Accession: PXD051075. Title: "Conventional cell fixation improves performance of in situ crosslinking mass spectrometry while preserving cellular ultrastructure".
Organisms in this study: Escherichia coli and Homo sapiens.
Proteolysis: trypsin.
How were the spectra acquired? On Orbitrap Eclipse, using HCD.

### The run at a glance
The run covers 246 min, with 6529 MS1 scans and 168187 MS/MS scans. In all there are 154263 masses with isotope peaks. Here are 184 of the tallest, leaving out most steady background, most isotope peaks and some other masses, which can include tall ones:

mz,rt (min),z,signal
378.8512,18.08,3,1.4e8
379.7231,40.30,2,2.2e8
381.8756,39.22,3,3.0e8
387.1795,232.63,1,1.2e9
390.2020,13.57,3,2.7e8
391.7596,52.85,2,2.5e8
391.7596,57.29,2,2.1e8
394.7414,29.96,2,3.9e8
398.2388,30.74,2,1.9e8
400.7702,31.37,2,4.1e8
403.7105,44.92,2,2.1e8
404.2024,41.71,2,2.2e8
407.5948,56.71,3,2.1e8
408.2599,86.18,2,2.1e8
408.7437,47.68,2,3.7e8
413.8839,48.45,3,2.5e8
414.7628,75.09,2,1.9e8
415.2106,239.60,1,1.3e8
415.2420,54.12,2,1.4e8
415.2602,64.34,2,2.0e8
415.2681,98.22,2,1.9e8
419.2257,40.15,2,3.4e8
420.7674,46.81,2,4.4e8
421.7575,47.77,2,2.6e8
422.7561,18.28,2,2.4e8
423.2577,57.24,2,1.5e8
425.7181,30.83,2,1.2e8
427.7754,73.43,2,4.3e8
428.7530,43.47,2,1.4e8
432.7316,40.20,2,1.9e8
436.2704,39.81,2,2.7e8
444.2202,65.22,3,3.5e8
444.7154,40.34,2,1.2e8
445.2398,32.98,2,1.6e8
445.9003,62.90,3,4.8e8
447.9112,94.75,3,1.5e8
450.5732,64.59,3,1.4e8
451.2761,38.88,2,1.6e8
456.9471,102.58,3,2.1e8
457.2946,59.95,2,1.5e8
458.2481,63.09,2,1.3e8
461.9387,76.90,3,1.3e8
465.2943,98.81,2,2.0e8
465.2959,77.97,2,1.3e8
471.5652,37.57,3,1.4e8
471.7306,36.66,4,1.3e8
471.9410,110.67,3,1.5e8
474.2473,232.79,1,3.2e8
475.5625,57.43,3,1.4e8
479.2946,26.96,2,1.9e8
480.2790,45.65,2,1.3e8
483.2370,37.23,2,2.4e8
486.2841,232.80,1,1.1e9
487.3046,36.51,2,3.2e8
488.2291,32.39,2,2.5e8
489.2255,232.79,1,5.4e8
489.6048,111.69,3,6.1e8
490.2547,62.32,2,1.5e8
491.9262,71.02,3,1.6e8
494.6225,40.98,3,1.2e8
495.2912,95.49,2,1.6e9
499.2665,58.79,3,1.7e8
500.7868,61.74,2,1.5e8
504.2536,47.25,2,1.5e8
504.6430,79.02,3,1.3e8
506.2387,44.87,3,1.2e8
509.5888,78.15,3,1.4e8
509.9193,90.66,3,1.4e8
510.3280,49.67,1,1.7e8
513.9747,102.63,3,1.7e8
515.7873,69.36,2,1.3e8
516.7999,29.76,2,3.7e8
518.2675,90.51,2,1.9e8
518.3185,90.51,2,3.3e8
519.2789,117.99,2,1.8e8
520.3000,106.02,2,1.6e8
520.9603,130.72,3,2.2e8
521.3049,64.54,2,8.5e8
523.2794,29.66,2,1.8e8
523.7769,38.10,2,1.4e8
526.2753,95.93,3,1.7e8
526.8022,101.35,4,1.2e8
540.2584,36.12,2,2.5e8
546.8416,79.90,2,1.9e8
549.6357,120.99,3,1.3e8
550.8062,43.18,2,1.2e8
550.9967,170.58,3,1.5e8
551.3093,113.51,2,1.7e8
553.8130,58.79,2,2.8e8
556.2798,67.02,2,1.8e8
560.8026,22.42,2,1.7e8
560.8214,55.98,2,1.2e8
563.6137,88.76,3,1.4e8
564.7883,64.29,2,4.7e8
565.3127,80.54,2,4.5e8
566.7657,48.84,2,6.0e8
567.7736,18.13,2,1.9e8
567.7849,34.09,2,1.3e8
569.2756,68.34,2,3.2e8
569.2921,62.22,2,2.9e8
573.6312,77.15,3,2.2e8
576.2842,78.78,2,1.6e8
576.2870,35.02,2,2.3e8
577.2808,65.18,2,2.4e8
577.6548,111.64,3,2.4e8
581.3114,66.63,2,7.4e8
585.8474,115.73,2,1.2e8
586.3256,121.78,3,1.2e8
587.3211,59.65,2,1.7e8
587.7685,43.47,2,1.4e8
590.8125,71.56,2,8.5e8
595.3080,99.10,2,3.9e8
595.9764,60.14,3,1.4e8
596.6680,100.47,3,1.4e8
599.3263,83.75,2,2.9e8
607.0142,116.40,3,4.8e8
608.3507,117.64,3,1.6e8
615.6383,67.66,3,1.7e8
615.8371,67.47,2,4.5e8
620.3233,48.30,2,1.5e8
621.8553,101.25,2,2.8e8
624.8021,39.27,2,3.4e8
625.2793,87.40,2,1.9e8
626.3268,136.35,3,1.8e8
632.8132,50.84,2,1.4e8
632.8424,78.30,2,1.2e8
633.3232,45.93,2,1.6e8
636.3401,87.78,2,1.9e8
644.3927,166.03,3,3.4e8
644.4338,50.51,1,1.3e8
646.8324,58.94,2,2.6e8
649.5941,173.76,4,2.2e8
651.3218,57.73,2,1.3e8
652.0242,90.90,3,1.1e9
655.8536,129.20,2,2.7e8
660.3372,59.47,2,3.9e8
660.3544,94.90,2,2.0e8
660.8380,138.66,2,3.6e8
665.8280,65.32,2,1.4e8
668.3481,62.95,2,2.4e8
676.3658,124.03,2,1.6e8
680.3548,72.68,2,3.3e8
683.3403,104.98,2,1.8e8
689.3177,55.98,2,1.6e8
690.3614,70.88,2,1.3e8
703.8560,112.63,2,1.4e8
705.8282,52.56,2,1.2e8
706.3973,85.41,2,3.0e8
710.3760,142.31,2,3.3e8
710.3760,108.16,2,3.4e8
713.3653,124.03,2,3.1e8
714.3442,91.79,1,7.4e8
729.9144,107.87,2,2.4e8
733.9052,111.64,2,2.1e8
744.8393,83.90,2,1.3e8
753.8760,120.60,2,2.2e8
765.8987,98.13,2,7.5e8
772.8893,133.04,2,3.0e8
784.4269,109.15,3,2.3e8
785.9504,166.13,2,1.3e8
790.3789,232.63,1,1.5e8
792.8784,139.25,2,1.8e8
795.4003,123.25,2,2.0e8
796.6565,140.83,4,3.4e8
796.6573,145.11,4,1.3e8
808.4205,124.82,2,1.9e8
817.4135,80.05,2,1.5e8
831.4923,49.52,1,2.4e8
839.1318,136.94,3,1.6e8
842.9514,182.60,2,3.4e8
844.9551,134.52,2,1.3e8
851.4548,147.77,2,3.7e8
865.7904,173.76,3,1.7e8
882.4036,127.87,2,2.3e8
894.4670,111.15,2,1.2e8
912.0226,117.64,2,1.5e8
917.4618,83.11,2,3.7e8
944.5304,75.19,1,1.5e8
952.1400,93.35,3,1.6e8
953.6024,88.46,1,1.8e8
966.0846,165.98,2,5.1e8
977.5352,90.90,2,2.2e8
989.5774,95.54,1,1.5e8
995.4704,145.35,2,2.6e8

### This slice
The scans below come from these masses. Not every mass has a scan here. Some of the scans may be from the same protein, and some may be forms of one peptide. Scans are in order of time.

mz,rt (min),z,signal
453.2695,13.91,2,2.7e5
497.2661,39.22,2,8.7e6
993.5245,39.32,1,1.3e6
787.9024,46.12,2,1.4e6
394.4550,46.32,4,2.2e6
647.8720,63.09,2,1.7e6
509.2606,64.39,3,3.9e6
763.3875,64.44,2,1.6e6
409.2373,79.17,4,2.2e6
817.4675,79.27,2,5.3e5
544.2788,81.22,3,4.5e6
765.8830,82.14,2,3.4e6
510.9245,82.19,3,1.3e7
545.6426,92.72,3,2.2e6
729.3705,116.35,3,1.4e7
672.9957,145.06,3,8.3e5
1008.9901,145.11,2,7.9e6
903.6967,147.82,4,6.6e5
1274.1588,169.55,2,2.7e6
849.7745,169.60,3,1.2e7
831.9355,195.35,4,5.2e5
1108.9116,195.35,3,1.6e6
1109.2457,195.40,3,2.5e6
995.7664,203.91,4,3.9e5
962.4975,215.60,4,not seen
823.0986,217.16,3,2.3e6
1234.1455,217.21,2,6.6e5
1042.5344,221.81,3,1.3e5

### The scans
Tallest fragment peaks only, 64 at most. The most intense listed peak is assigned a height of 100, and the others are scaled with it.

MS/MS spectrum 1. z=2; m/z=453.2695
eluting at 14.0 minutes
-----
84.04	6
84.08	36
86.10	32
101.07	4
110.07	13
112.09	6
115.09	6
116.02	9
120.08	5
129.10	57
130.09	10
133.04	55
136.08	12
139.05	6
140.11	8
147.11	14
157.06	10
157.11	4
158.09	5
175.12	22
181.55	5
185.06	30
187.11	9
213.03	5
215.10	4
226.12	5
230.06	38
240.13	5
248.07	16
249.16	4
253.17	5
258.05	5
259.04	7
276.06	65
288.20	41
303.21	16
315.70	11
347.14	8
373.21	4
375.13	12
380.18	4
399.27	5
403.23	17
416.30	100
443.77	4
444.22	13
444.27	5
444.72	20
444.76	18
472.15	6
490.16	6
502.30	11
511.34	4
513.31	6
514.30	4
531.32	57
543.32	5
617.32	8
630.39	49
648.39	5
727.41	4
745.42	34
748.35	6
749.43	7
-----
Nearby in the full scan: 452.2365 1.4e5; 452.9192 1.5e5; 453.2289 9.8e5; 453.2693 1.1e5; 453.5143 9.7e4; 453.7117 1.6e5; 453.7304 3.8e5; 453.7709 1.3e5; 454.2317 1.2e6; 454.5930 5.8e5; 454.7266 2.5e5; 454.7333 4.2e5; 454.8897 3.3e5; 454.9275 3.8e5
Interpreted peaks: {"112.09": "imm(R-NH3)", "136.08": "imm(Y)", "157.11": "y1-H2O", "158.09": "y1-NH3", "175.12": "y1", "444.27": "precursor-H2O++", "444.76": "precursor-NH3++", "511.34": "b4", "749.43": "y6"}
Possible peptides: {"RAK(+56.03)VYGR": "35%", "M(+15.99)KVKDLR": "30%"}
Source protein: Filamin-B (FLNB, O75369), if the peptide is right

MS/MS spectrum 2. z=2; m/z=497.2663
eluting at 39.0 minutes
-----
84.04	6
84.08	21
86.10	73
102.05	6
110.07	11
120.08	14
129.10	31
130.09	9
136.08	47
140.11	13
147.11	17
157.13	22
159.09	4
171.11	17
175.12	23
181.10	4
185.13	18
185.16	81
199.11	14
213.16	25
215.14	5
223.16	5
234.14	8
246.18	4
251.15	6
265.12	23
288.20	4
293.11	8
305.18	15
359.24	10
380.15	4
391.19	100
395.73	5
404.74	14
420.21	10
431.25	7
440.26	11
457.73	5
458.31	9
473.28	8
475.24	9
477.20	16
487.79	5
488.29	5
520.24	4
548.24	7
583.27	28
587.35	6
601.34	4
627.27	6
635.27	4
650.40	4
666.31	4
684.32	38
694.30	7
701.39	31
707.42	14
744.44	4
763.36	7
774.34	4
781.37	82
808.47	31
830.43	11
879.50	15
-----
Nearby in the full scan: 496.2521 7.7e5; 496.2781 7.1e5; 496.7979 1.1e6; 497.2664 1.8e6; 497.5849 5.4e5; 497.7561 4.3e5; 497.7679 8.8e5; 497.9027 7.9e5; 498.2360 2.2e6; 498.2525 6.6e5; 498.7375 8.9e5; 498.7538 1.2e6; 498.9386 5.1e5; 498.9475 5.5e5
Interpreted peaks: {"84.08": "imm(K-NH3)", "86.10": "imm(L/I)", "129.10": "y1-H2O", "130.09": "y1-NH3", "136.08": "imm(Y)", "147.11": "y1", "171.11": "internal PT-CO", "181.10": "internal PT-H2O", "185.16": "a2", "199.11": "internal PT", "213.16": "b2", "234.14": "y2", "265.12": "internal TY", "305.18": "y3", "380.15": "internal TYD", "391.19": "y7++", "420.21": "y4", "477.20": "internal PTYD", "548.24": "internal PTYDA", "583.27": "y5", "635.27": "internal PTYDAS", "666.31": "y6-H2O", "684.32": "y6", "763.36": "y7-H2O", "781.37": "y7"}
Possible peptides: {"VLPTYDASK": "99%"}
Source protein: Filamin-B (FLNB, O75369)
Looks chimeric with: IATGSFLKR (2+), giving y1 175.12, b2 185.13, y5 650.40, y6 707.42, y7 808.47, y8 879.50

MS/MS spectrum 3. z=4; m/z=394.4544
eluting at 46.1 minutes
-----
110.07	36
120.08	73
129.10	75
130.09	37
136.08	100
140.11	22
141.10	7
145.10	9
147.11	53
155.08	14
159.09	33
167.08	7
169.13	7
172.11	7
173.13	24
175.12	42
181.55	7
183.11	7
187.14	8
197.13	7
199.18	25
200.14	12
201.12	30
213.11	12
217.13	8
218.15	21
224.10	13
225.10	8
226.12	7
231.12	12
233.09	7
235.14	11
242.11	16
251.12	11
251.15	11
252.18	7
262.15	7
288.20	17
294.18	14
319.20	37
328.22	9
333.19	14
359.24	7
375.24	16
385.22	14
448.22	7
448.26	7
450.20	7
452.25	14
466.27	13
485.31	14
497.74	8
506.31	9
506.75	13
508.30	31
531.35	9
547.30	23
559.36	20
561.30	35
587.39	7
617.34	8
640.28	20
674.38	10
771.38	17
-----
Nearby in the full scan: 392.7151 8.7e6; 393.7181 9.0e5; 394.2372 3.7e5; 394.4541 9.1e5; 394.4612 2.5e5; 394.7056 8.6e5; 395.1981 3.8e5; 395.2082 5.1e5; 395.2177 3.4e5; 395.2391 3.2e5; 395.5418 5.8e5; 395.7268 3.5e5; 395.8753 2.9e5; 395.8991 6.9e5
Interpreted peaks: {"110.07": "imm(H)", "120.08": "imm(F)", "129.10": "y1-H2O", "130.09": "y1-NH3", "136.08": "imm(Y)", "147.11": "y1", "200.14": "y2-H2O", "201.12": "y2-NH3", "218.15": "y2", "224.10": "internal PGS-H2O", "242.11": "internal PGS", "319.20": "y3", "448.26": "y4-H2O", "466.27": "y4", "497.74": "b9-H2O++", "506.75": "b9++", "640.28": "b5-H2O", "771.38": "b6"}
Possible peptides: {"YNDKHIPGSPFTAK": "90%"}
Source protein: Filamin-B (FLNB, O75369)

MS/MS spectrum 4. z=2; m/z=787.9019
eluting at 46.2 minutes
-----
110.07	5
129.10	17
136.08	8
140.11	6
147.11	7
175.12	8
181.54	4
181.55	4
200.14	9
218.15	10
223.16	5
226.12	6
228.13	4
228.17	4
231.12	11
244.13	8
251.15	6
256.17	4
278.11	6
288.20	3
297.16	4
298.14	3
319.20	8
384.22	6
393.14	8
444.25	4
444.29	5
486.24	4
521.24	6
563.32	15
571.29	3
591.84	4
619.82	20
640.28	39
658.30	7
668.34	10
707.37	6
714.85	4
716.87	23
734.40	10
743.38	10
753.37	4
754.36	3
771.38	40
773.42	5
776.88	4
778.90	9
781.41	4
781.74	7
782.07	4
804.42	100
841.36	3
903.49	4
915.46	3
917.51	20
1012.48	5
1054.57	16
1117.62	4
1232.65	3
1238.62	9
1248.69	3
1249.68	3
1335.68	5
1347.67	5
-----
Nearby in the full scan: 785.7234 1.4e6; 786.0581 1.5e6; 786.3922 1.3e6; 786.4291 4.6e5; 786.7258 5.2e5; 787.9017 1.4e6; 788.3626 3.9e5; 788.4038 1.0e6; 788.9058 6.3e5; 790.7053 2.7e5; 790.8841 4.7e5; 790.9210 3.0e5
Same neutral mass as scan 3, at another charge and at about the same time. Recurring here: that scan's b6, y1, y2 and y3.
Interpreted peaks: {"110.07": "imm(H)", "129.10": "y1-H2O", "136.08": "imm(Y)", "147.11": "y1", "200.14": "y2-H2O", "218.15": "y2", "223.16": "internal HI-CO", "244.13": "internal DK", "251.15": "internal HI", "278.11": "b2", "319.20": "y3", "393.14": "b3", "486.24": "internal PGSPF", "521.24": "b4", "563.32": "y5", "591.84": "y11++", "640.28": "b5-H2O", "707.37": "y7", "714.85": "b13++", "743.38": "a6", "753.37": "b6-H2O", "754.36": "b6-NH3", "771.38": "b6", "778.90": "precursor-H2O++", "804.42": "y8", "917.51": "y9", "1012.48": "b9", "1054.57": "y10"}
Possible peptides: {"YNDKHIPGSPFTAK": "99%"}
Source protein: Filamin-B (FLNB, O75369)

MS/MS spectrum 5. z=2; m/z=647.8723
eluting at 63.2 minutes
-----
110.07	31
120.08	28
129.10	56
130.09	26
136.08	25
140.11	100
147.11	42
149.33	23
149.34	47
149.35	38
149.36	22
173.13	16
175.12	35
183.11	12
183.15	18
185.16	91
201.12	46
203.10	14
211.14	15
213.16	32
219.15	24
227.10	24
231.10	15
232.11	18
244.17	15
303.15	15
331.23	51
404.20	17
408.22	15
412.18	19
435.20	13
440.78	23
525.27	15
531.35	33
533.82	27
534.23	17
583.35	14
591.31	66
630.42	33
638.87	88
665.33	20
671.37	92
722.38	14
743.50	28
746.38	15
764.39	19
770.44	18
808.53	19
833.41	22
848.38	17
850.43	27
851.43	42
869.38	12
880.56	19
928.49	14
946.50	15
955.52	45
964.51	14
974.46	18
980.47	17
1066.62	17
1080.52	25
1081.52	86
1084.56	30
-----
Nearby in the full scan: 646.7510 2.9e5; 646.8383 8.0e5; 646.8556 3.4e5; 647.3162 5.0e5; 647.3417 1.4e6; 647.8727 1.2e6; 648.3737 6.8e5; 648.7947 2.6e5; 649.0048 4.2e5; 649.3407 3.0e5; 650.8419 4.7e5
Interpreted peaks: {"110.07": "imm(H)", "129.10": "y1-H2O", "130.09": "y1-NH3", "147.11": "y1", "201.12": "a2", "331.23": "y2", "440.78": "y7++", "531.35": "y4", "533.82": "y9++", "534.23": "b5-H2O", "583.35": "y10++", "630.42": "y5", "638.87": "precursor-H2O++", "665.33": "b6", "743.50": "y6", "746.38": "b7-H2O", "764.39": "b7", "833.41": "b8-H2O", "851.43": "b8", "880.56": "y7", "946.50": "b9-H2O", "964.51": "b9", "1066.62": "y9"}
Possible peptides: {"EVGEHLVSIK(+56.03)K": "90%"}
Source protein: Filamin-B (FLNB, O75369)

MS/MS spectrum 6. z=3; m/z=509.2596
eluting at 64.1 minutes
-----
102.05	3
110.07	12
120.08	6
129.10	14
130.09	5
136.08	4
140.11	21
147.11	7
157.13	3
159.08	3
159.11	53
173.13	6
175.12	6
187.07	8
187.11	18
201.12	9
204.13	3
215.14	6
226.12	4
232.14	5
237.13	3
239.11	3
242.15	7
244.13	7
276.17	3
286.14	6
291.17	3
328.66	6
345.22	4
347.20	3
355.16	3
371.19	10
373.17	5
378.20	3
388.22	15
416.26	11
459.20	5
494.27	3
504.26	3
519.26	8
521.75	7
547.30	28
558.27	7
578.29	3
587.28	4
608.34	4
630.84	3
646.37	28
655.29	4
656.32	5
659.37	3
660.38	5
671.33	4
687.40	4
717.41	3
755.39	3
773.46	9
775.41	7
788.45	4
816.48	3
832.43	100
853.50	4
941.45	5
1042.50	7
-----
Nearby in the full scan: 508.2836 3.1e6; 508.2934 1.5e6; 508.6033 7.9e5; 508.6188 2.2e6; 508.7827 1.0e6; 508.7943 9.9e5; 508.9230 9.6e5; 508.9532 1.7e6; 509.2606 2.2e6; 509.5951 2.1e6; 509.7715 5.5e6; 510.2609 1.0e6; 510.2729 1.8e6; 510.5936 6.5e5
Interpreted peaks: {"102.05": "imm(E)", "110.07": "imm(H)", "129.10": "y1-H2O", "130.09": "y1-NH3", "147.11": "y1", "157.13": "a1", "187.11": "y2-NH3", "204.13": "y2", "242.15": "b2", "286.14": "internal GEV", "291.17": "y3", "328.66": "y6++", "371.19": "b3", "378.20": "y7++", "388.22": "y4", "504.26": "b9++", "519.26": "y5", "521.75": "y10++", "578.29": "y11++", "656.32": "y6", "671.33": "y13++", "755.39": "y7", "941.45": "y9", "1042.50": "y10"}
Possible peptides: {"K(+56.03)GEITGEVHMPSGK": "90%"}
Source protein: Filamin-B (FLNB, O75369)

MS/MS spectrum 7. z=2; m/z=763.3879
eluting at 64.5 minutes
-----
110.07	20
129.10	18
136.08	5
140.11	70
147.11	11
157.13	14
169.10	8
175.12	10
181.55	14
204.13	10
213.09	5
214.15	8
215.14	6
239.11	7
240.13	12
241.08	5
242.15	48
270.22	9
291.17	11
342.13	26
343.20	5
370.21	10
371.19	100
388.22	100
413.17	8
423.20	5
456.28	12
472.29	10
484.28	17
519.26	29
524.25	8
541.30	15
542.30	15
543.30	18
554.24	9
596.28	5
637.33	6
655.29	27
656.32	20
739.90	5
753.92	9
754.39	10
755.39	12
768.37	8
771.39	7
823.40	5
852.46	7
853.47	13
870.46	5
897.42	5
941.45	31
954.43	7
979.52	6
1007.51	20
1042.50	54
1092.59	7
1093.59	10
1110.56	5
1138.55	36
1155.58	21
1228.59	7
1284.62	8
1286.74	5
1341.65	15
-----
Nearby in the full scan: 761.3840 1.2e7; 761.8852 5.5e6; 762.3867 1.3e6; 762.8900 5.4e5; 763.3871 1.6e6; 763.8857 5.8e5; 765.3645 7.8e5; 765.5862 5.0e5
The same neutral mass as scan 6, in a different charge state and at about the same time. The peaks in common include that scan's y2, y3, y4, y5, y6, y7, y9 and y10.
Interpreted peaks: {"110.07": "imm(H)", "129.10": "y1-H2O", "147.11": "y1", "157.13": "a1", "204.13": "y2", "214.15": "a2", "215.14": "internal IT", "242.15": "b2", "291.17": "y3", "343.20": "a3", "370.21": "y4-H2O", "371.19": "b3", "388.22": "y4", "423.20": "internal GEVH", "456.28": "a4", "484.28": "b4", "519.26": "y5", "656.32": "y6", "754.39": "precursor-H2O++", "755.39": "y7", "771.39": "b7", "870.46": "b8", "941.45": "y9", "979.52": "a9", "1007.51": "b9", "1042.50": "y10", "1110.56": "a10", "1138.55": "b10", "1155.58": "y11", "1284.62": "y12", "1341.65": "y13"}
Possible peptides: {"K(+56.03)GEITGEVHMPSGK": "85%"}
Source protein: Filamin-B (FLNB, O75369)

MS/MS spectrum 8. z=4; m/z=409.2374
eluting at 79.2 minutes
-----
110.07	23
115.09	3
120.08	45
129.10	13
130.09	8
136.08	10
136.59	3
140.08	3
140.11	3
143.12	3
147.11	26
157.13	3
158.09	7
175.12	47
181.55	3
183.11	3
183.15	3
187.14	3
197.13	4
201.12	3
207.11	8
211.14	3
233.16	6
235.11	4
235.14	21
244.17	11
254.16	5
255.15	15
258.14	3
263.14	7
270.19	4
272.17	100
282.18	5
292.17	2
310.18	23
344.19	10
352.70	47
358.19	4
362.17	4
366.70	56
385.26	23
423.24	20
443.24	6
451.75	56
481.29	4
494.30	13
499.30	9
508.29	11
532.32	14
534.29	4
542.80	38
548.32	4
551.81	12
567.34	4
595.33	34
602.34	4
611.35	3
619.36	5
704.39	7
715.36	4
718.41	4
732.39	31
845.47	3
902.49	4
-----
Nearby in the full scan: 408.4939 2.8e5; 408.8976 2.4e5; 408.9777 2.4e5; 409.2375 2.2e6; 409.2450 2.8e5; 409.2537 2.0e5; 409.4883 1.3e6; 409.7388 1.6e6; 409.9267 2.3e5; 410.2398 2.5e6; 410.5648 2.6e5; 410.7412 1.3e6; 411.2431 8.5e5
Interpreted peaks: {"110.07": "imm(H)", "120.08": "imm(F)", "136.59": "y2++", "158.09": "y1-NH3", "175.12": "y1", "183.11": "internal IS-H2O", "183.15": "internal LP-CO", "201.12": "internal IS", "207.11": "internal SF-CO", "211.14": "internal LP", "235.11": "internal SF", "254.16": "y2-H2O", "255.15": "y2-NH3", "258.14": "internal GIS", "270.19": "b2", "272.17": "y2", "358.19": "b6-NH3++", "366.70": "b6++", "385.26": "y3", "423.24": "b7++", "443.24": "b8-NH3++", "451.75": "b8++", "481.29": "b4", "508.29": "b9++", "532.32": "y4", "542.80": "b10-H2O++", "551.81": "b10++", "567.34": "a5", "595.33": "b5", "619.36": "y5", "704.39": "a6", "715.36": "b6-NH3", "732.39": "b6", "845.47": "b7", "902.49": "b8"}
Possible peptides: {"RLPNNHIGISFIPR": "99%"}
Source protein: Filamin-B (FLNB, O75369)

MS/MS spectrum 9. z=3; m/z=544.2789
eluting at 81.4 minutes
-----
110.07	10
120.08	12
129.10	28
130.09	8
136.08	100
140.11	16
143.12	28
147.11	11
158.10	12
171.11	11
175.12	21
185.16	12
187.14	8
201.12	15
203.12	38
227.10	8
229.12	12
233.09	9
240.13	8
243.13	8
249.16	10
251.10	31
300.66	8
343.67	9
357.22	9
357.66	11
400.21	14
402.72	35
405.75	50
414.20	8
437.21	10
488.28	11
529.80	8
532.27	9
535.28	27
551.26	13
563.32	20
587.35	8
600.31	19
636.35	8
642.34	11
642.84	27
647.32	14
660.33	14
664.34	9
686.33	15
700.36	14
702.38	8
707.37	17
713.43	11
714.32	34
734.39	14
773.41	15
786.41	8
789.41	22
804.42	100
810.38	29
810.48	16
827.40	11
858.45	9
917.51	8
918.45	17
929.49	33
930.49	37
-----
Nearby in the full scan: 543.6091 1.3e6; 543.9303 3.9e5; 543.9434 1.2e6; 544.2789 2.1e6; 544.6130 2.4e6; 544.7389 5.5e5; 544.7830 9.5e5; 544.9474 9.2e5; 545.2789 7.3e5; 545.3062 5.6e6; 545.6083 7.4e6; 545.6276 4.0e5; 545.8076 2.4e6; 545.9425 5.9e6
Interpreted peaks: {"110.07": "imm(H)", "120.08": "imm(F)", "129.10": "y1-H2O", "130.09": "y1-NH3", "136.08": "imm(Y)", "147.11": "y1", "201.12": "y2-NH3", "357.66": "b5++", "402.72": "y8++", "414.20": "internal NDK(+56.03)", "437.21": "internal DK(+56.03)H", "551.26": "internal NDK(+56.03)H", "563.32": "y5", "686.33": "a5", "707.37": "y7", "714.32": "b5", "734.39": "y13++", "786.41": "y8-H2O", "804.42": "y8", "810.38": "b6-NH3", "827.40": "b6", "917.51": "y9"}
Possible peptides: {"YNDK(+56.03)HIPGSPFTAK": "30%"}
Source protein: Filamin-B (FLNB, O75369), if the peptide is right

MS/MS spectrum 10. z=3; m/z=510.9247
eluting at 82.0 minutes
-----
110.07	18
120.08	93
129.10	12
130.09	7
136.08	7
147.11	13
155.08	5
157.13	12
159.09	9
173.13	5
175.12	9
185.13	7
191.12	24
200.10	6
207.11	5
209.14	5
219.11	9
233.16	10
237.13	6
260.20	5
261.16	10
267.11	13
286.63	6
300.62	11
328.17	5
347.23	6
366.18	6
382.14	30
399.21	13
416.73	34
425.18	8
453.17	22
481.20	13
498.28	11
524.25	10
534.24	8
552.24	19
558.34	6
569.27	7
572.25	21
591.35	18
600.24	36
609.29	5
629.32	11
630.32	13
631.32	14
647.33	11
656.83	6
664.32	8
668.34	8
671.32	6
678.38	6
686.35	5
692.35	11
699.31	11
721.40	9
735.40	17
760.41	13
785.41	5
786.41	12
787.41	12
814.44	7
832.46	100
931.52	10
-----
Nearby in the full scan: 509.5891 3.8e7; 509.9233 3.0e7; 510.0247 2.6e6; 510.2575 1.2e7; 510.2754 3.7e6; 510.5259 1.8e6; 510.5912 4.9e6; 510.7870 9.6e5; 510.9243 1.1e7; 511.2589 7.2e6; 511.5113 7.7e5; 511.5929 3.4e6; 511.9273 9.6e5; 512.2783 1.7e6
Interpreted peaks: {"110.07": "imm(H)", "120.08": "imm(F)", "129.10": "y1-H2O", "130.09": "y1-NH3", "147.11": "y1", "155.08": "internal PG", "191.12": "a2", "209.14": "internal HV-CO", "219.11": "b2", "237.13": "internal HV", "267.11": "internal EH", "300.62": "b5++", "347.23": "y3", "366.18": "internal EHV", "382.14": "internal DEH", "416.73": "y8++", "453.17": "internal ADEH", "481.20": "internal DEHV", "572.25": "a5", "591.35": "y5", "600.24": "b5", "656.83": "y12++", "671.32": "a6", "678.38": "y6", "692.35": "y13++", "699.31": "b6", "735.40": "y7", "814.44": "y8-H2O", "832.46": "y8", "931.52": "y9"}
Possible peptides: {"FADEHVPGSPFTVK": "99%"}
Source protein: Filamin-B (FLNB, O75369)

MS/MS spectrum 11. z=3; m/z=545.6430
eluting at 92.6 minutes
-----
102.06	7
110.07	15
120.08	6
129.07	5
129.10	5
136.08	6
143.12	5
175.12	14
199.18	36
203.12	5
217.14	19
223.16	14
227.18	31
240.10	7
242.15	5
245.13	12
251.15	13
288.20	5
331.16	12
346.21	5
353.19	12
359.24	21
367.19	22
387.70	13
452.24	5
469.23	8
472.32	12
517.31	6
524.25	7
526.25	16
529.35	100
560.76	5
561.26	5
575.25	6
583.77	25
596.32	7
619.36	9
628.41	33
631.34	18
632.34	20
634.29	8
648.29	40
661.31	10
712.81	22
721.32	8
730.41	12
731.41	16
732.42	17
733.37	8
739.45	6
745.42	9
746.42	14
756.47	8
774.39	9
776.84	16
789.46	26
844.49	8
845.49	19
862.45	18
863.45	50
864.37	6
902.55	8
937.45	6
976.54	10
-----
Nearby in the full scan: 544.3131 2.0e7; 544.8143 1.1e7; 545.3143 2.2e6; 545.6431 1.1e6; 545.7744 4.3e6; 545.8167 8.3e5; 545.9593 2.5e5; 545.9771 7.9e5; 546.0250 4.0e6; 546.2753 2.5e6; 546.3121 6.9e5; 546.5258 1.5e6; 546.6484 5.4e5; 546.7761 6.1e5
Interpreted peaks: {"110.07": "imm(H)", "120.08": "imm(F)", "175.12": "y1", "367.19": "b6++", "452.24": "b8++", "596.32": "b5", "619.36": "y5", "733.37": "b6", "789.46": "y7", "902.55": "y8"}
Possible peptides: {"RLPNN(+0.98)HIGISFIPR": "20%", "RLPN(+0.98)NHIGISFIPR": "20%"}
Source protein: Filamin-B (FLNB, O75369), if the peptide is right

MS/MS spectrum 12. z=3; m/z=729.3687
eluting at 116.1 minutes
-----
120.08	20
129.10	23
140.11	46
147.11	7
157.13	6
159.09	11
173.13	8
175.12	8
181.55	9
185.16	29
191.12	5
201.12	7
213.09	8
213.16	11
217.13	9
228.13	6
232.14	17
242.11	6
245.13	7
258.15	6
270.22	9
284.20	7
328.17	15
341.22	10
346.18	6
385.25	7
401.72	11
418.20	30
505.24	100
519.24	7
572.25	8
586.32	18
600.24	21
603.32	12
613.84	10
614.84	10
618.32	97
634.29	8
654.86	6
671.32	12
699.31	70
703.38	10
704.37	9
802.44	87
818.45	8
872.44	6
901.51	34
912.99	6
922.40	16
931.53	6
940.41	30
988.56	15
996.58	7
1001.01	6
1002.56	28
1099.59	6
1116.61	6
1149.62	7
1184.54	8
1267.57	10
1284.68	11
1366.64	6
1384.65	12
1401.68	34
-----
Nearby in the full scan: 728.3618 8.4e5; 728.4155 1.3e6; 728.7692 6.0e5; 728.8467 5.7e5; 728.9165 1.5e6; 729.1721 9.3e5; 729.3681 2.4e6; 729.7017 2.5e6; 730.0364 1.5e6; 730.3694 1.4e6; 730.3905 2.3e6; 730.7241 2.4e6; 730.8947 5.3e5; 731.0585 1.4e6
Against scan 10, this peptide measures about 655.33 Da heavier. Recurring here: scan 10's b5 and b6. Moved by the same mass: that scan's y1 to 802.44 (y7 here), y3 to 1002.56 (y9 here).
Interpreted peaks: {"120.08": "imm(F)", "173.13": "internal TV-CO", "175.12": "y1", "191.12": "a2", "201.12": "internal TV", "217.13": "internal PF-CO", "232.14": "y2", "242.11": "internal PGS", "245.13": "internal PF", "258.15": "internal ISG", "284.20": "internal VK(+56.03)", "328.17": "internal PFT-H2O", "346.18": "internal PFT", "385.25": "internal TVK(+56.03)", "401.72": "y7++", "418.20": "y4", "505.24": "y5", "519.24": "b10++", "572.25": "a5", "600.24": "b5", "614.84": "y11-H2O++", "618.32": "y6", "634.29": "b12-H2O++", "671.32": "a6", "699.31": "b6", "802.44": "y7", "901.51": "y8", "922.40": "b9-H2O", "940.41": "b9", "1002.56": "y9", "1149.62": "y10", "1184.54": "b11", "1267.57": "b12-H2O", "1366.64": "b13-H2O", "1384.65": "b13"}
Possible peptides: {"FADEHVPGSPFTVK(+56.03)ISGEGR": "90%"}
Source protein: Filamin-B (FLNB, O75369)

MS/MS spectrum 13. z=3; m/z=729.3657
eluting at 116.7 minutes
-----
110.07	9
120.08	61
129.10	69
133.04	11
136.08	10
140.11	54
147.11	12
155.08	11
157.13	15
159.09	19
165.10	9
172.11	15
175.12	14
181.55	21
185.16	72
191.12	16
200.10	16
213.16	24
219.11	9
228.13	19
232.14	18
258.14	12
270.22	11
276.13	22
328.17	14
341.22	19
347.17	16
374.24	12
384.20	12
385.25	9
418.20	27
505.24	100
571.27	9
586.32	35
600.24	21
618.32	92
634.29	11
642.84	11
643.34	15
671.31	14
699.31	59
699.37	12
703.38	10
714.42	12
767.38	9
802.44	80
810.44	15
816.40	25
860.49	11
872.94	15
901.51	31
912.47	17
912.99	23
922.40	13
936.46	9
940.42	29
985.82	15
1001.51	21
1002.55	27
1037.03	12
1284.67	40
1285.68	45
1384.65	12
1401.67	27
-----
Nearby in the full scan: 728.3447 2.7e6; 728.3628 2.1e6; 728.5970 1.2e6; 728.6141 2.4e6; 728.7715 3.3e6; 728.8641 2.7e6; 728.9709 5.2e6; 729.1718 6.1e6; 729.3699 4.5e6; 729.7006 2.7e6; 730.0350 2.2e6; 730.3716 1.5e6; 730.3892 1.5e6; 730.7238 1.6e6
The same precursor as scan 12. Recurring here: scan 12's y1, y2, y4, y5, y6, y7, y8 and y9.
Interpreted peaks: {"110.07": "imm(H)", "120.08": "imm(F)", "155.08": "internal PG", "175.12": "y1", "191.12": "a2", "219.11": "b2", "232.14": "y2", "258.14": "internal ISG", "385.25": "internal TVK(+56.03)", "418.20": "y4", "505.24": "y5", "600.24": "b5", "618.32": "y6", "634.29": "b12-H2O++", "671.31": "a6", "699.31": "b6", "802.44": "y7", "901.51": "y8", "922.40": "b9-H2O", "940.42": "b9", "1002.55": "y9", "1384.65": "b13"}
Possible peptides: {"FADEHVPGSPFTVK(+56.03)ISGEGR": "90%"}
Source protein: Filamin-B (FLNB, O75369)

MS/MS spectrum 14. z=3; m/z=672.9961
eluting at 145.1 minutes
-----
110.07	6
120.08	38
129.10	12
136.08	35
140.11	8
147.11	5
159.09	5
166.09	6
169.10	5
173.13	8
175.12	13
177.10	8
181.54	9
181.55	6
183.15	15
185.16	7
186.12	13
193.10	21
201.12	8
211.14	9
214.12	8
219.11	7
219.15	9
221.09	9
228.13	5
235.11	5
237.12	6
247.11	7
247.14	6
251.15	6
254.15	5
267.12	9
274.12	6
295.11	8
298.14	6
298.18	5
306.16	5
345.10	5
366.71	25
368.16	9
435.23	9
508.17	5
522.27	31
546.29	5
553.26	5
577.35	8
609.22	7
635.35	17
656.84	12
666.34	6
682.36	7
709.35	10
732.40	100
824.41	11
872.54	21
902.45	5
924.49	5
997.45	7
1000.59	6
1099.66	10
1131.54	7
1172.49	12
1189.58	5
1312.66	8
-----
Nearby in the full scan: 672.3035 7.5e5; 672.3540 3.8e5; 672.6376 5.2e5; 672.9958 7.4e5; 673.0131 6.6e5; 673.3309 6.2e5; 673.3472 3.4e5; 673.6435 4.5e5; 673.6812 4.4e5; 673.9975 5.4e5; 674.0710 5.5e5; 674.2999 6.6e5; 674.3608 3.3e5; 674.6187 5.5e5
Interpreted peaks: {"136.08": "imm(Y)", "175.12": "y1", "267.12": "a2", "295.11": "b2", "298.18": "internal PLS", "345.10": "internal GGDD", "366.71": "y6++", "435.23": "y3", "522.27": "y4", "635.35": "y5", "732.40": "y6", "1172.49": "b11", "1189.58": "y11"}
Possible peptides: {"YMIGVTYGGDDIPLSPYR": "90%"}
Source protein: Filamin-B (FLNB, O75369)

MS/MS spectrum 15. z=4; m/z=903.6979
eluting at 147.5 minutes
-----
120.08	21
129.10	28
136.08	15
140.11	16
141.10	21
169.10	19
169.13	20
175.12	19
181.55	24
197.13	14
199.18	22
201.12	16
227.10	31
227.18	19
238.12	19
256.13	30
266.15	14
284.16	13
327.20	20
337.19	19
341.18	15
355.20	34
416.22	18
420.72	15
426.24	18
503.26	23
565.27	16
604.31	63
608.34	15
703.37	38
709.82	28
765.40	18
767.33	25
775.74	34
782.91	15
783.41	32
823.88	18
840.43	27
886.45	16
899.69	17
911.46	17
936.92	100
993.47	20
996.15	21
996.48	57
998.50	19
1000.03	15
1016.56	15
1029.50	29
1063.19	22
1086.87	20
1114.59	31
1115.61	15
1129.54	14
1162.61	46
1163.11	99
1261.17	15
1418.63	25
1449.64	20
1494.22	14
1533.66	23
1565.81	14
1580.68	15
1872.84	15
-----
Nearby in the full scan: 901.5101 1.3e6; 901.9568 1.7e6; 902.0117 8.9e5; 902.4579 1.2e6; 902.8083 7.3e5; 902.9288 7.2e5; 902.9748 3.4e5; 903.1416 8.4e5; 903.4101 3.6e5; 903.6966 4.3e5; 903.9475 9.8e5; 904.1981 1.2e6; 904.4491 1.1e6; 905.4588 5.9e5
Interpreted peaks: {"141.10": "a2", "169.10": "b2", "175.12": "y1", "201.12": "internal TV", "227.10": "internal PE", "238.12": "b3-H2O", "256.13": "b3", "266.15": "internal PSV-H2O", "284.16": "internal PSV", "327.20": "a4", "337.19": "b4-H2O", "355.20": "b4", "416.22": "y4", "420.72": "y8++", "426.24": "b5", "503.26": "y5", "565.27": "y11++", "604.31": "y6", "608.34": "b7-H2O", "703.37": "y7", "709.82": "y14++", "767.33": "y15++", "823.88": "y16++", "840.43": "y8", "911.46": "y9", "936.92": "y18++", "993.47": "y19++", "996.15": "y28+++", "996.48": "y28+++ iso1", "998.50": "y10", "1129.54": "y11", "1418.63": "y14", "1533.66": "y15", "1872.84": "y18"}
Possible peptides: {"APSVATVGSIC(+57.02)DLNLKIPEIN(+0.98)SSDMSAHVTSPSGR": "99%"}
Source protein: Filamin-B (FLNB, O75369)

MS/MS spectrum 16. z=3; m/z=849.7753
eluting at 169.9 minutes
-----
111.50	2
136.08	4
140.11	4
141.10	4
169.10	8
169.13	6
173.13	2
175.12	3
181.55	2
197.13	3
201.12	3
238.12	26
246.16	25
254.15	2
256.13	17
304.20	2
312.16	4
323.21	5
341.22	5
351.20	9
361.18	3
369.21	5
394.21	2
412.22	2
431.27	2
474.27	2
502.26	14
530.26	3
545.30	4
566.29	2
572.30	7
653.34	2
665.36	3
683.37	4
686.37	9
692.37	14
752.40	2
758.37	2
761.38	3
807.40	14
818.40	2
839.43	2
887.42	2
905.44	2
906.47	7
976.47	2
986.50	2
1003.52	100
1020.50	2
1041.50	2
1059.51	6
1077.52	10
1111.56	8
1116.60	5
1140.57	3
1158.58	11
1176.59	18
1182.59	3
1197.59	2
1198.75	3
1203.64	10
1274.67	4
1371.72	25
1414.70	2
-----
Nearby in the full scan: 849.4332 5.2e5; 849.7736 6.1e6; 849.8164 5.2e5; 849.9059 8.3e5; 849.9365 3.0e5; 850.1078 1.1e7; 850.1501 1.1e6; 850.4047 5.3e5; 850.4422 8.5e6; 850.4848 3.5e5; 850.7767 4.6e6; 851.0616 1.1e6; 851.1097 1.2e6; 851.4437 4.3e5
Interpreted peaks: {"136.08": "imm(Y)", "141.10": "internal PA-CO", "169.10": "internal PA", "169.13": "internal VP-CO", "173.13": "a2", "175.12": "y1", "197.13": "internal VP", "201.12": "b2", "238.12": "internal PAS-H2O", "246.16": "y2", "254.15": "b3-H2O", "256.13": "internal PAS", "312.16": "internal PVD", "361.18": "y3", "369.21": "internal PASL", "474.27": "y4", "502.26": "y9++", "530.26": "internal PVDFA", "545.30": "y5", "665.36": "b8-H2O", "683.37": "b8", "686.37": "y13++", "692.37": "y6", "752.40": "b9-H2O", "807.40": "y7", "839.43": "b10-H2O", "906.47": "y8", "986.50": "y9-NH3", "1003.52": "y9", "1020.50": "b11", "1059.51": "b12-H2O", "1077.52": "b12", "1116.60": "y10", "1158.58": "b13-H2O", "1176.59": "b13", "1203.64": "y11", "1274.67": "y12", "1371.72": "y13"}
Possible peptides: {"VTASGPGLSSYGVPASLPVDFAIDAR": "99%"}
Source protein: Filamin-B (FLNB, O75369)

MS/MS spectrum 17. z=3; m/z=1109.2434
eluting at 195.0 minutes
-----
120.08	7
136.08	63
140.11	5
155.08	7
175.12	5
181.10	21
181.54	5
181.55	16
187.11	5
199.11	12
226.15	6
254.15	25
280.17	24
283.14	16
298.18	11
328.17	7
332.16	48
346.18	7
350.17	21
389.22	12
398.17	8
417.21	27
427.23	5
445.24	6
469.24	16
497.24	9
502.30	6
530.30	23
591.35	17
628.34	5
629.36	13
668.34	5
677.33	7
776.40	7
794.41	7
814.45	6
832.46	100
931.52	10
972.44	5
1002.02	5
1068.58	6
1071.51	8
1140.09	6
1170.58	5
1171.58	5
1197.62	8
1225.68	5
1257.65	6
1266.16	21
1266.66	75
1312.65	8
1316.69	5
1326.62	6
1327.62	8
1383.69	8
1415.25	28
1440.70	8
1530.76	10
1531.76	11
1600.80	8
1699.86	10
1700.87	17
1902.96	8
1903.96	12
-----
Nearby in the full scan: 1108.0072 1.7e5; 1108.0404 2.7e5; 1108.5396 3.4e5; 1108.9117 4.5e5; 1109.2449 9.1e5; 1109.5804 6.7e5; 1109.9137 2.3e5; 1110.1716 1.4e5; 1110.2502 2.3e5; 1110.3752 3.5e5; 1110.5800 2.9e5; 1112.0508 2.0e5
Relative to scan 10, this peptide measures about 1794.96 Da heavier. Recurring here: that scan's y5, y8 and y9.
Interpreted peaks: {"120.08": "imm(F)", "136.08": "imm(Y)", "155.08": "internal PG", "181.10": "internal PT-H2O", "187.11": "b2", "199.11": "internal PT", "254.15": "internal VPG", "280.17": "internal PTV-H2O", "298.18": "internal PTV", "328.17": "internal FPT-H2O", "332.16": "b3-H2O", "346.18": "internal FPT", "350.17": "b3", "398.17": "internal SYF", "417.21": "internal PGVY", "445.24": "internal FPTV", "469.24": "a4", "497.24": "b4", "530.30": "internal PGVYI", "591.35": "y5", "629.36": "internal PGVYIV", "677.33": "b6-H2O", "776.40": "b7-H2O", "794.41": "b7", "814.45": "y8-H2O", "832.46": "y8", "931.52": "y9", "1002.02": "y18++", "1068.58": "y10", "1140.09": "y20++", "1197.62": "y11", "1257.65": "y23-H2O++", "1266.66": "y23++", "1312.65": "y12", "1383.69": "y13", "1415.25": "y26++", "1530.76": "y14", "1531.76": "b28-H2O++", "1903.96": "y17"}
Possible peptides: {"VSYFPTVPGVYIVSTK(+57.02)FADEHVPGSPFTVK": "70%"}
Source protein: Filamin-B (FLNB, O75369), if the peptide is right

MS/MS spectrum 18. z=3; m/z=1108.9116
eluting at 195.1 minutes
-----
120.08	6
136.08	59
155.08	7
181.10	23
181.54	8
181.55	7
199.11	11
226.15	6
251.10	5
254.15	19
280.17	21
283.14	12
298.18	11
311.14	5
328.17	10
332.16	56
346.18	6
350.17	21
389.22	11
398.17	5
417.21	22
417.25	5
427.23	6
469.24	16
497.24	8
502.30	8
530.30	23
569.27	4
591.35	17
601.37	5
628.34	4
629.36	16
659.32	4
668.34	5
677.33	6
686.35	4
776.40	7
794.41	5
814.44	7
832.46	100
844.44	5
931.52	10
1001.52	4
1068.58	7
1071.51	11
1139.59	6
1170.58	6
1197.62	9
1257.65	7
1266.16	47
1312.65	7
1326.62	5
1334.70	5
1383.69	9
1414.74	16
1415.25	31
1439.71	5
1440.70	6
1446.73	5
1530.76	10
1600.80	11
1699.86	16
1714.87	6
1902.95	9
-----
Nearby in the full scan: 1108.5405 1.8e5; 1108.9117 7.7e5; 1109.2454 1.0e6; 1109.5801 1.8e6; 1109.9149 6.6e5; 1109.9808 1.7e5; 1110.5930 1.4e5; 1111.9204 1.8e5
Against scan 10, this peptide measures about 1793.96 Da heavier. Recurring here: scan 10's y5, y8 and y9.
Interpreted peaks: {"120.08": "imm(F)", "136.08": "imm(Y)", "155.08": "internal PG", "181.10": "internal PT-H2O", "199.11": "internal PT", "251.10": "internal SY", "254.15": "internal VPG", "280.17": "internal PTV-H2O", "283.14": "internal YF-CO", "298.18": "internal PTV", "311.14": "internal YF", "328.17": "internal FPT-H2O", "332.16": "b3-H2O", "346.18": "internal FPT", "350.17": "b3", "398.17": "internal SYF", "417.21": "internal PGVY", "469.24": "a4", "497.24": "b4", "530.30": "internal PGVYI", "591.35": "y5", "629.36": "internal PGVYIV", "677.33": "b6-H2O", "776.40": "b7-H2O", "794.41": "b7", "814.44": "y8-H2O", "832.46": "y8", "931.52": "y9", "1001.52": "y18++", "1068.58": "y10", "1139.59": "y20++", "1197.62": "y11", "1257.65": "y23-NH3++", "1266.16": "y23++", "1312.65": "y12", "1383.69": "y13", "1414.74": "y26++", "1415.25": "y26++ iso1", "1530.76": "y14", "1714.87": "y15", "1902.95": "y17"}
Possible peptides: {"VSYFPTVPGVYIVSTK(+56.03)FADEHVPGSPFTVK": "90%"}
Source protein: Filamin-B (FLNB, O75369)

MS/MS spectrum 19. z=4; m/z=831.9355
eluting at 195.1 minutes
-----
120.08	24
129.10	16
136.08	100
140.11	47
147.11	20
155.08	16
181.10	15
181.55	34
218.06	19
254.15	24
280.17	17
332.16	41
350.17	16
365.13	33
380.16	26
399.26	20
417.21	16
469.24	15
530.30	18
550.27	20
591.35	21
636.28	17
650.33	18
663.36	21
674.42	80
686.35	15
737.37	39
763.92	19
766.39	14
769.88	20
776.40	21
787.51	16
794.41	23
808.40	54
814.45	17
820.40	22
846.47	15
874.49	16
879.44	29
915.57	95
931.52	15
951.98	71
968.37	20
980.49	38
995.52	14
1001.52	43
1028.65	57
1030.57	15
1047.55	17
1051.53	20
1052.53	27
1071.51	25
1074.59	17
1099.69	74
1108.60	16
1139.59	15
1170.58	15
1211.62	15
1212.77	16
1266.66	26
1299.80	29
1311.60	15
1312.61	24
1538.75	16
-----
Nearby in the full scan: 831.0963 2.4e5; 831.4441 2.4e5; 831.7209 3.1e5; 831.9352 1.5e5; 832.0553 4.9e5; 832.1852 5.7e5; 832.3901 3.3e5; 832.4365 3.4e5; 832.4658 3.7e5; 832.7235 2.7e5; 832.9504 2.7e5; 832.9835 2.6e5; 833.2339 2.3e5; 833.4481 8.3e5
Interpreted peaks: {"120.08": "imm(F)", "129.10": "y1-H2O", "136.08": "imm(Y)", "147.11": "y1", "254.15": "internal VPG", "332.16": "b3-H2O", "350.17": "b3", "417.21": "internal PGVY", "530.30": "internal PGVYI", "591.35": "y5", "776.40": "b7-H2O", "794.41": "b7", "814.45": "y8-H2O", "931.52": "y9", "951.98": "y17++", "1001.52": "y18++", "1047.55": "b10", "1139.59": "y20++"}
Possible peptides: {"VSYFPTVPGVYIVSTK(+56.03)FADEHVPGSPFTVK": "30%"}
Source protein: Filamin-B (FLNB, O75369), if the peptide is right

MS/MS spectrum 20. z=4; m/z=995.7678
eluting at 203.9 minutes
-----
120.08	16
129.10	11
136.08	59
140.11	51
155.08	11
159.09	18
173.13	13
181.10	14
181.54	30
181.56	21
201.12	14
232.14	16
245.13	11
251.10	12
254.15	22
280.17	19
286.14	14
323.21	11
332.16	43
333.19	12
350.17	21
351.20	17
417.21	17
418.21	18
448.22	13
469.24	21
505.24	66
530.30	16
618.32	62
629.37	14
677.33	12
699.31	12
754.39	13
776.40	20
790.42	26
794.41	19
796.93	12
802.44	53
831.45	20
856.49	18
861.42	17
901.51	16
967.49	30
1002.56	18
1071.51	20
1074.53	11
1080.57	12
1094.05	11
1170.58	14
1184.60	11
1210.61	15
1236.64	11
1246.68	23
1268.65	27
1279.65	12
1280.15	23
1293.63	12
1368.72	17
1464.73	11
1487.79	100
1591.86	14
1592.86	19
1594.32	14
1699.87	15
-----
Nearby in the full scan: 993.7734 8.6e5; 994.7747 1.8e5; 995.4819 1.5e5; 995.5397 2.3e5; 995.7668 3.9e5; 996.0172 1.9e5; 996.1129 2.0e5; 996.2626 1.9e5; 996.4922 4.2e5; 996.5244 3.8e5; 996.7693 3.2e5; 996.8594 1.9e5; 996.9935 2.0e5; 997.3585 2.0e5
Interpreted peaks: {"120.08": "imm(F)", "136.08": "imm(Y)", "155.08": "internal PG", "173.13": "internal TV-CO", "181.10": "y3++", "201.12": "internal TV", "232.14": "y2", "245.13": "internal FP", "251.10": "internal SY", "254.15": "internal VPG", "332.16": "b3-H2O", "350.17": "b3", "417.21": "internal PGVY", "418.21": "y4", "505.24": "y5", "530.30": "internal PGVYI", "618.32": "y6", "629.37": "internal PFTVK(+56.03)", "677.33": "b6-H2O", "776.40": "b7-H2O", "794.41": "b7", "802.44": "y7", "901.51": "y8", "1002.56": "y9", "1210.61": "b11", "1246.68": "y11", "1279.65": "y23++", "1280.15": "y23++ iso1", "1487.79": "y14"}
Possible peptides: {"VSYFPTVPGVYIVSTK(+56.03)FADEHVPGSPFTVK(+56.03)ISGEGR": "35%"}
Source protein: Filamin-B (FLNB, O75369), if the peptide is right

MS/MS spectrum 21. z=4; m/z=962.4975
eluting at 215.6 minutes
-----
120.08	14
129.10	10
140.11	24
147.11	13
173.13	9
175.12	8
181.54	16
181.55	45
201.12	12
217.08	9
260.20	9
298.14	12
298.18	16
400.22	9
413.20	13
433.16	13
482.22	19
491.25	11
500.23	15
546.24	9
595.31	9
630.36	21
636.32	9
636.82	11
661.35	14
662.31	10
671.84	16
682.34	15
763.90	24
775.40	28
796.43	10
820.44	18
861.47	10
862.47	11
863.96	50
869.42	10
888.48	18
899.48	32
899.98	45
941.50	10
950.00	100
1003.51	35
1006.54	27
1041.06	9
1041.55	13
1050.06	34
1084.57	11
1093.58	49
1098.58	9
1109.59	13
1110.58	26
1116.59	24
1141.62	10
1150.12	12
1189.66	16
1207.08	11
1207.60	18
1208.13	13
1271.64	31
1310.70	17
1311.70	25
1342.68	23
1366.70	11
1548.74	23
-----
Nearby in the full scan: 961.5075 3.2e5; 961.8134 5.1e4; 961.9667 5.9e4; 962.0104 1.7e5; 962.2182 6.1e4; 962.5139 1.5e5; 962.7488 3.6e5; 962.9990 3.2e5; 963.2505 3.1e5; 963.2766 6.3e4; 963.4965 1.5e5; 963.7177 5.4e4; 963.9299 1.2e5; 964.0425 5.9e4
Interpreted peaks: {"120.08": "imm(F)", "129.10": "y1-H2O", "147.11": "y1", "173.13": "internal IS-CO", "201.12": "internal IS", "217.08": "internal SE", "260.20": "y2", "400.22": "b5", "433.16": "internal SETD", "630.36": "y5", "636.32": "y11++", "636.82": "y11++ iso1", "671.84": "y12++", "763.90": "y13++", "775.40": "b8", "820.44": "y14++", "863.96": "y15++", "888.48": "b9", "899.48": "y16++", "899.98": "y16++ iso1", "950.00": "y17++", "1003.51": "b10", "1006.54": "y18++", "1041.06": "y19-H2O++", "1041.55": "y19-NH3++", "1050.06": "y19++", "1084.57": "y20-H2O++", "1093.58": "y20++", "1098.58": "b11-H2O", "1116.59": "b11", "1150.12": "y21++", "1271.64": "y11", "1342.68": "y12", "1548.74": "b15"}
Possible peptides: {"LGSAADFLLDISETDLSSLTASIK(+56.03)APSGRDEPC(+57.02)LLK": "90%"}
Source protein: Filamin-B (FLNB, O75369)

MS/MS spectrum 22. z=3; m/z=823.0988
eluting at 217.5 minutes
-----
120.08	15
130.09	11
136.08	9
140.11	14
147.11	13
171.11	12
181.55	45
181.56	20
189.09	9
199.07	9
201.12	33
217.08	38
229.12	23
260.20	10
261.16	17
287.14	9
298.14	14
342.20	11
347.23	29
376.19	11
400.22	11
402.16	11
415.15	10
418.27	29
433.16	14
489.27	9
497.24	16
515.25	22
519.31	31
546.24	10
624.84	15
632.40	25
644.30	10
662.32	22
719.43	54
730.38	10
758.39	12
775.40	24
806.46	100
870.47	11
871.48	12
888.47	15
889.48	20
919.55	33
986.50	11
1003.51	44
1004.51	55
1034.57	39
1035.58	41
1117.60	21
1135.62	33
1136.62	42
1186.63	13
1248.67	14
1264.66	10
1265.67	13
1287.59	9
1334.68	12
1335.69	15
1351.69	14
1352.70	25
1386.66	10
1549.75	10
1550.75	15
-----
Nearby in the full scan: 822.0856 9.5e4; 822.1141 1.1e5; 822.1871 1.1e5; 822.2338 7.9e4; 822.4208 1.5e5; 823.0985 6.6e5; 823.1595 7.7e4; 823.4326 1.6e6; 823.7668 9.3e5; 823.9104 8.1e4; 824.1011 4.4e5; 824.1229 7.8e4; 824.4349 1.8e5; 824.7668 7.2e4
Relative to scan 21, this peptide measures about 1379.69 Da lighter. Recurring here: that scan's b5, b8, b9, b10, y1 and y2.
Interpreted peaks: {"120.08": "imm(F)", "130.09": "y1-NH3", "147.11": "y1", "171.11": "b2", "189.09": "internal SE-CO", "199.07": "internal SE-H2O", "201.12": "y4-NH3++", "217.08": "internal SE", "229.12": "internal LD", "260.20": "y2", "261.16": "internal FL", "287.14": "internal GSAA", "342.20": "internal LLD", "347.23": "y3", "376.19": "internal DFL", "400.22": "b5", "418.27": "y4", "433.16": "internal SETD", "489.27": "internal DFLL", "497.24": "b6-H2O", "515.25": "b6", "519.31": "y5", "632.40": "y6", "644.30": "b7-H2O", "662.32": "b7", "719.43": "y7", "775.40": "b8", "806.46": "y8", "870.47": "b9-H2O", "871.48": "b9-H2O iso1", "888.47": "b9", "919.55": "y9", "1003.51": "b10", "1004.51": "b10 iso1", "1034.57": "y10", "1035.58": "y10 iso1", "1135.62": "y11", "1136.62": "y11 iso1", "1264.66": "y12", "1265.67": "y12 iso1", "1351.69": "y13"}
Possible peptides: {"LGSAADFLLDISETDLSSLTASIK": "99%"}
Source protein: Filamin-B (FLNB, O75369)

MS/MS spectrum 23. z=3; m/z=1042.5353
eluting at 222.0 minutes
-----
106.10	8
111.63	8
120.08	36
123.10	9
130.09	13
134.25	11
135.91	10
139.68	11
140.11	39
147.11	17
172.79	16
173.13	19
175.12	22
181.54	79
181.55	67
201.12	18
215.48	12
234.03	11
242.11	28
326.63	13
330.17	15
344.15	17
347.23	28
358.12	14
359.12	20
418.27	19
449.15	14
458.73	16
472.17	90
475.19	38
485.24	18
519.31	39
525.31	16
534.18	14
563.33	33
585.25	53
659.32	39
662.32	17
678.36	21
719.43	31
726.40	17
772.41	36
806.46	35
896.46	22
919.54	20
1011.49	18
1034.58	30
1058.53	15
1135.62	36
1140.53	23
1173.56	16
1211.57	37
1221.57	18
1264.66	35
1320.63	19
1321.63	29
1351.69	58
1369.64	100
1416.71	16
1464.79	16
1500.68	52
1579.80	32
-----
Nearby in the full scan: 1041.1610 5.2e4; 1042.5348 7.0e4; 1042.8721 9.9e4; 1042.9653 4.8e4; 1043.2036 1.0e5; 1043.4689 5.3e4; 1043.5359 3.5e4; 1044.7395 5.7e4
Against scan 22, this peptide measures about 658.31 Da heavier. The peaks in common include that scan's y5, y7, y8, y9, y10, y11, y12 and y13. Moved by the same mass: that scan's b5 to 1058.53 (b10 here), b6 to 1173.56 (b11 here), b7 to 1320.63 (b12 here).
Interpreted peaks: {"120.08": "imm(F)", "130.09": "y1-NH3", "147.11": "y1", "201.12": "y4-NH3++", "330.17": "b5++", "347.23": "y3", "358.12": "b3-H2O", "418.27": "y4", "458.73": "b8++", "475.19": "b4", "485.24": "b9-H2O++", "519.31": "y5", "659.32": "b5", "719.43": "y7", "772.41": "b6", "806.46": "y8", "919.54": "y9", "1034.58": "y10", "1058.53": "b10", "1135.62": "y11", "1173.56": "b11", "1264.66": "y12", "1320.63": "b12", "1321.63": "b12 iso1", "1351.69": "y13", "1464.79": "y14", "1579.80": "y15"}
Possible peptides: {"C(+57.02)SQVK(+56.03)LGSAADFLLDISETDLSSLTASIK": "90%"}
Source protein: Filamin-B (FLNB, O75369)

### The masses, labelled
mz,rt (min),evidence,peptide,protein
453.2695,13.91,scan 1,RAK(+56.03)VYGR (only a guess),"FLNB, if the peptide is right"
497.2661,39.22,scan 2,VLPTYDASK,FLNB
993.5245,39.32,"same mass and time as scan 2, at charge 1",VLPTYDASK,FLNB
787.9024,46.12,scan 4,YNDKHIPGSPFTAK,FLNB
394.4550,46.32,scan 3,YNDKHIPGSPFTAK,FLNB
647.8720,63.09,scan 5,EVGEHLVSIK(+56.03)K,FLNB
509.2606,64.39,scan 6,K(+56.03)GEITGEVHMPSGK,FLNB
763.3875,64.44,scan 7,K(+56.03)GEITGEVHMPSGK,FLNB
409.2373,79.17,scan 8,RLPNNHIGISFIPR,FLNB
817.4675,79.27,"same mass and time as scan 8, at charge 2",RLPNNHIGISFIPR,FLNB
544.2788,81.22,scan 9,YNDK(+56.03)HIPGSPFTAK (only a guess),"FLNB, if the peptide is right"
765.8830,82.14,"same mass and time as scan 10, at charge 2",FADEHVPGSPFTVK,FLNB
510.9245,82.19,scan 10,FADEHVPGSPFTVK,FLNB
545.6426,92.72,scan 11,RLPNN(+0.98)HIGISFIPR (only a guess),"FLNB, if the peptide is right"
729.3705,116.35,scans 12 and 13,FADEHVPGSPFTVK(+56.03)ISGEGR,FLNB
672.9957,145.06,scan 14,YMIGVTYGGDDIPLSPYR,FLNB
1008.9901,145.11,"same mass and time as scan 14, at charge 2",YMIGVTYGGDDIPLSPYR,FLNB
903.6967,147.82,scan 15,APSVATVGSIC(+57.02)DLNLKIPEIN(+0.98)SSDMSAHVTSPSGR,FLNB
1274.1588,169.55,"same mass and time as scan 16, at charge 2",VTASGPGLSSYGVPASLPVDFAIDAR,FLNB
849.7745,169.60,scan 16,VTASGPGLSSYGVPASLPVDFAIDAR,FLNB
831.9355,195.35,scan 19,VSYFPTVPGVYIVSTK(+56.03)FADEHVPGSPFTVK (only a guess),"FLNB, if the peptide is right"
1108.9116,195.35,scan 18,VSYFPTVPGVYIVSTK(+56.03)FADEHVPGSPFTVK,FLNB
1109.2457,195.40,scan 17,VSYFPTVPGVYIVSTK(+57.02)FADEHVPGSPFTVK (uncertain),"FLNB, if the peptide is right"
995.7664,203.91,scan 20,VSYFPTVPGVYIVSTK(+56.03)FADEHVPGSPFTVK(+56.03)ISGEGR (only a guess),"FLNB, if the peptide is right"
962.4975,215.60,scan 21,LGSAADFLLDISETDLSSLTASIK(+56.03)APSGRDEPC(+57.02)LLK,FLNB
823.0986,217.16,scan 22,LGSAADFLLDISETDLSSLTASIK,FLNB
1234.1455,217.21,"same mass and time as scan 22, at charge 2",LGSAADFLLDISETDLSSLTASIK,FLNB
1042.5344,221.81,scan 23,C(+57.02)SQVK(+56.03)LGSAADFLLDISETDLSSLTASIK,FLNB

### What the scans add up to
- Scans 2, 3, 4, 5, 6, 7, 8, 10, 12, 13, 14, 15, 16, 18, 21, 22 and 23: 14 peptides of Filamin-B (FLNB, O75369). These scans cover residues 1511-1545, 1588-1605, 1757-1770, 1894-1907, 1915-1980, 2059-2094 and 2105-2139 of its 2602 residues. Scans 1, 9, 11, 17, 19 and 20 may belong here too.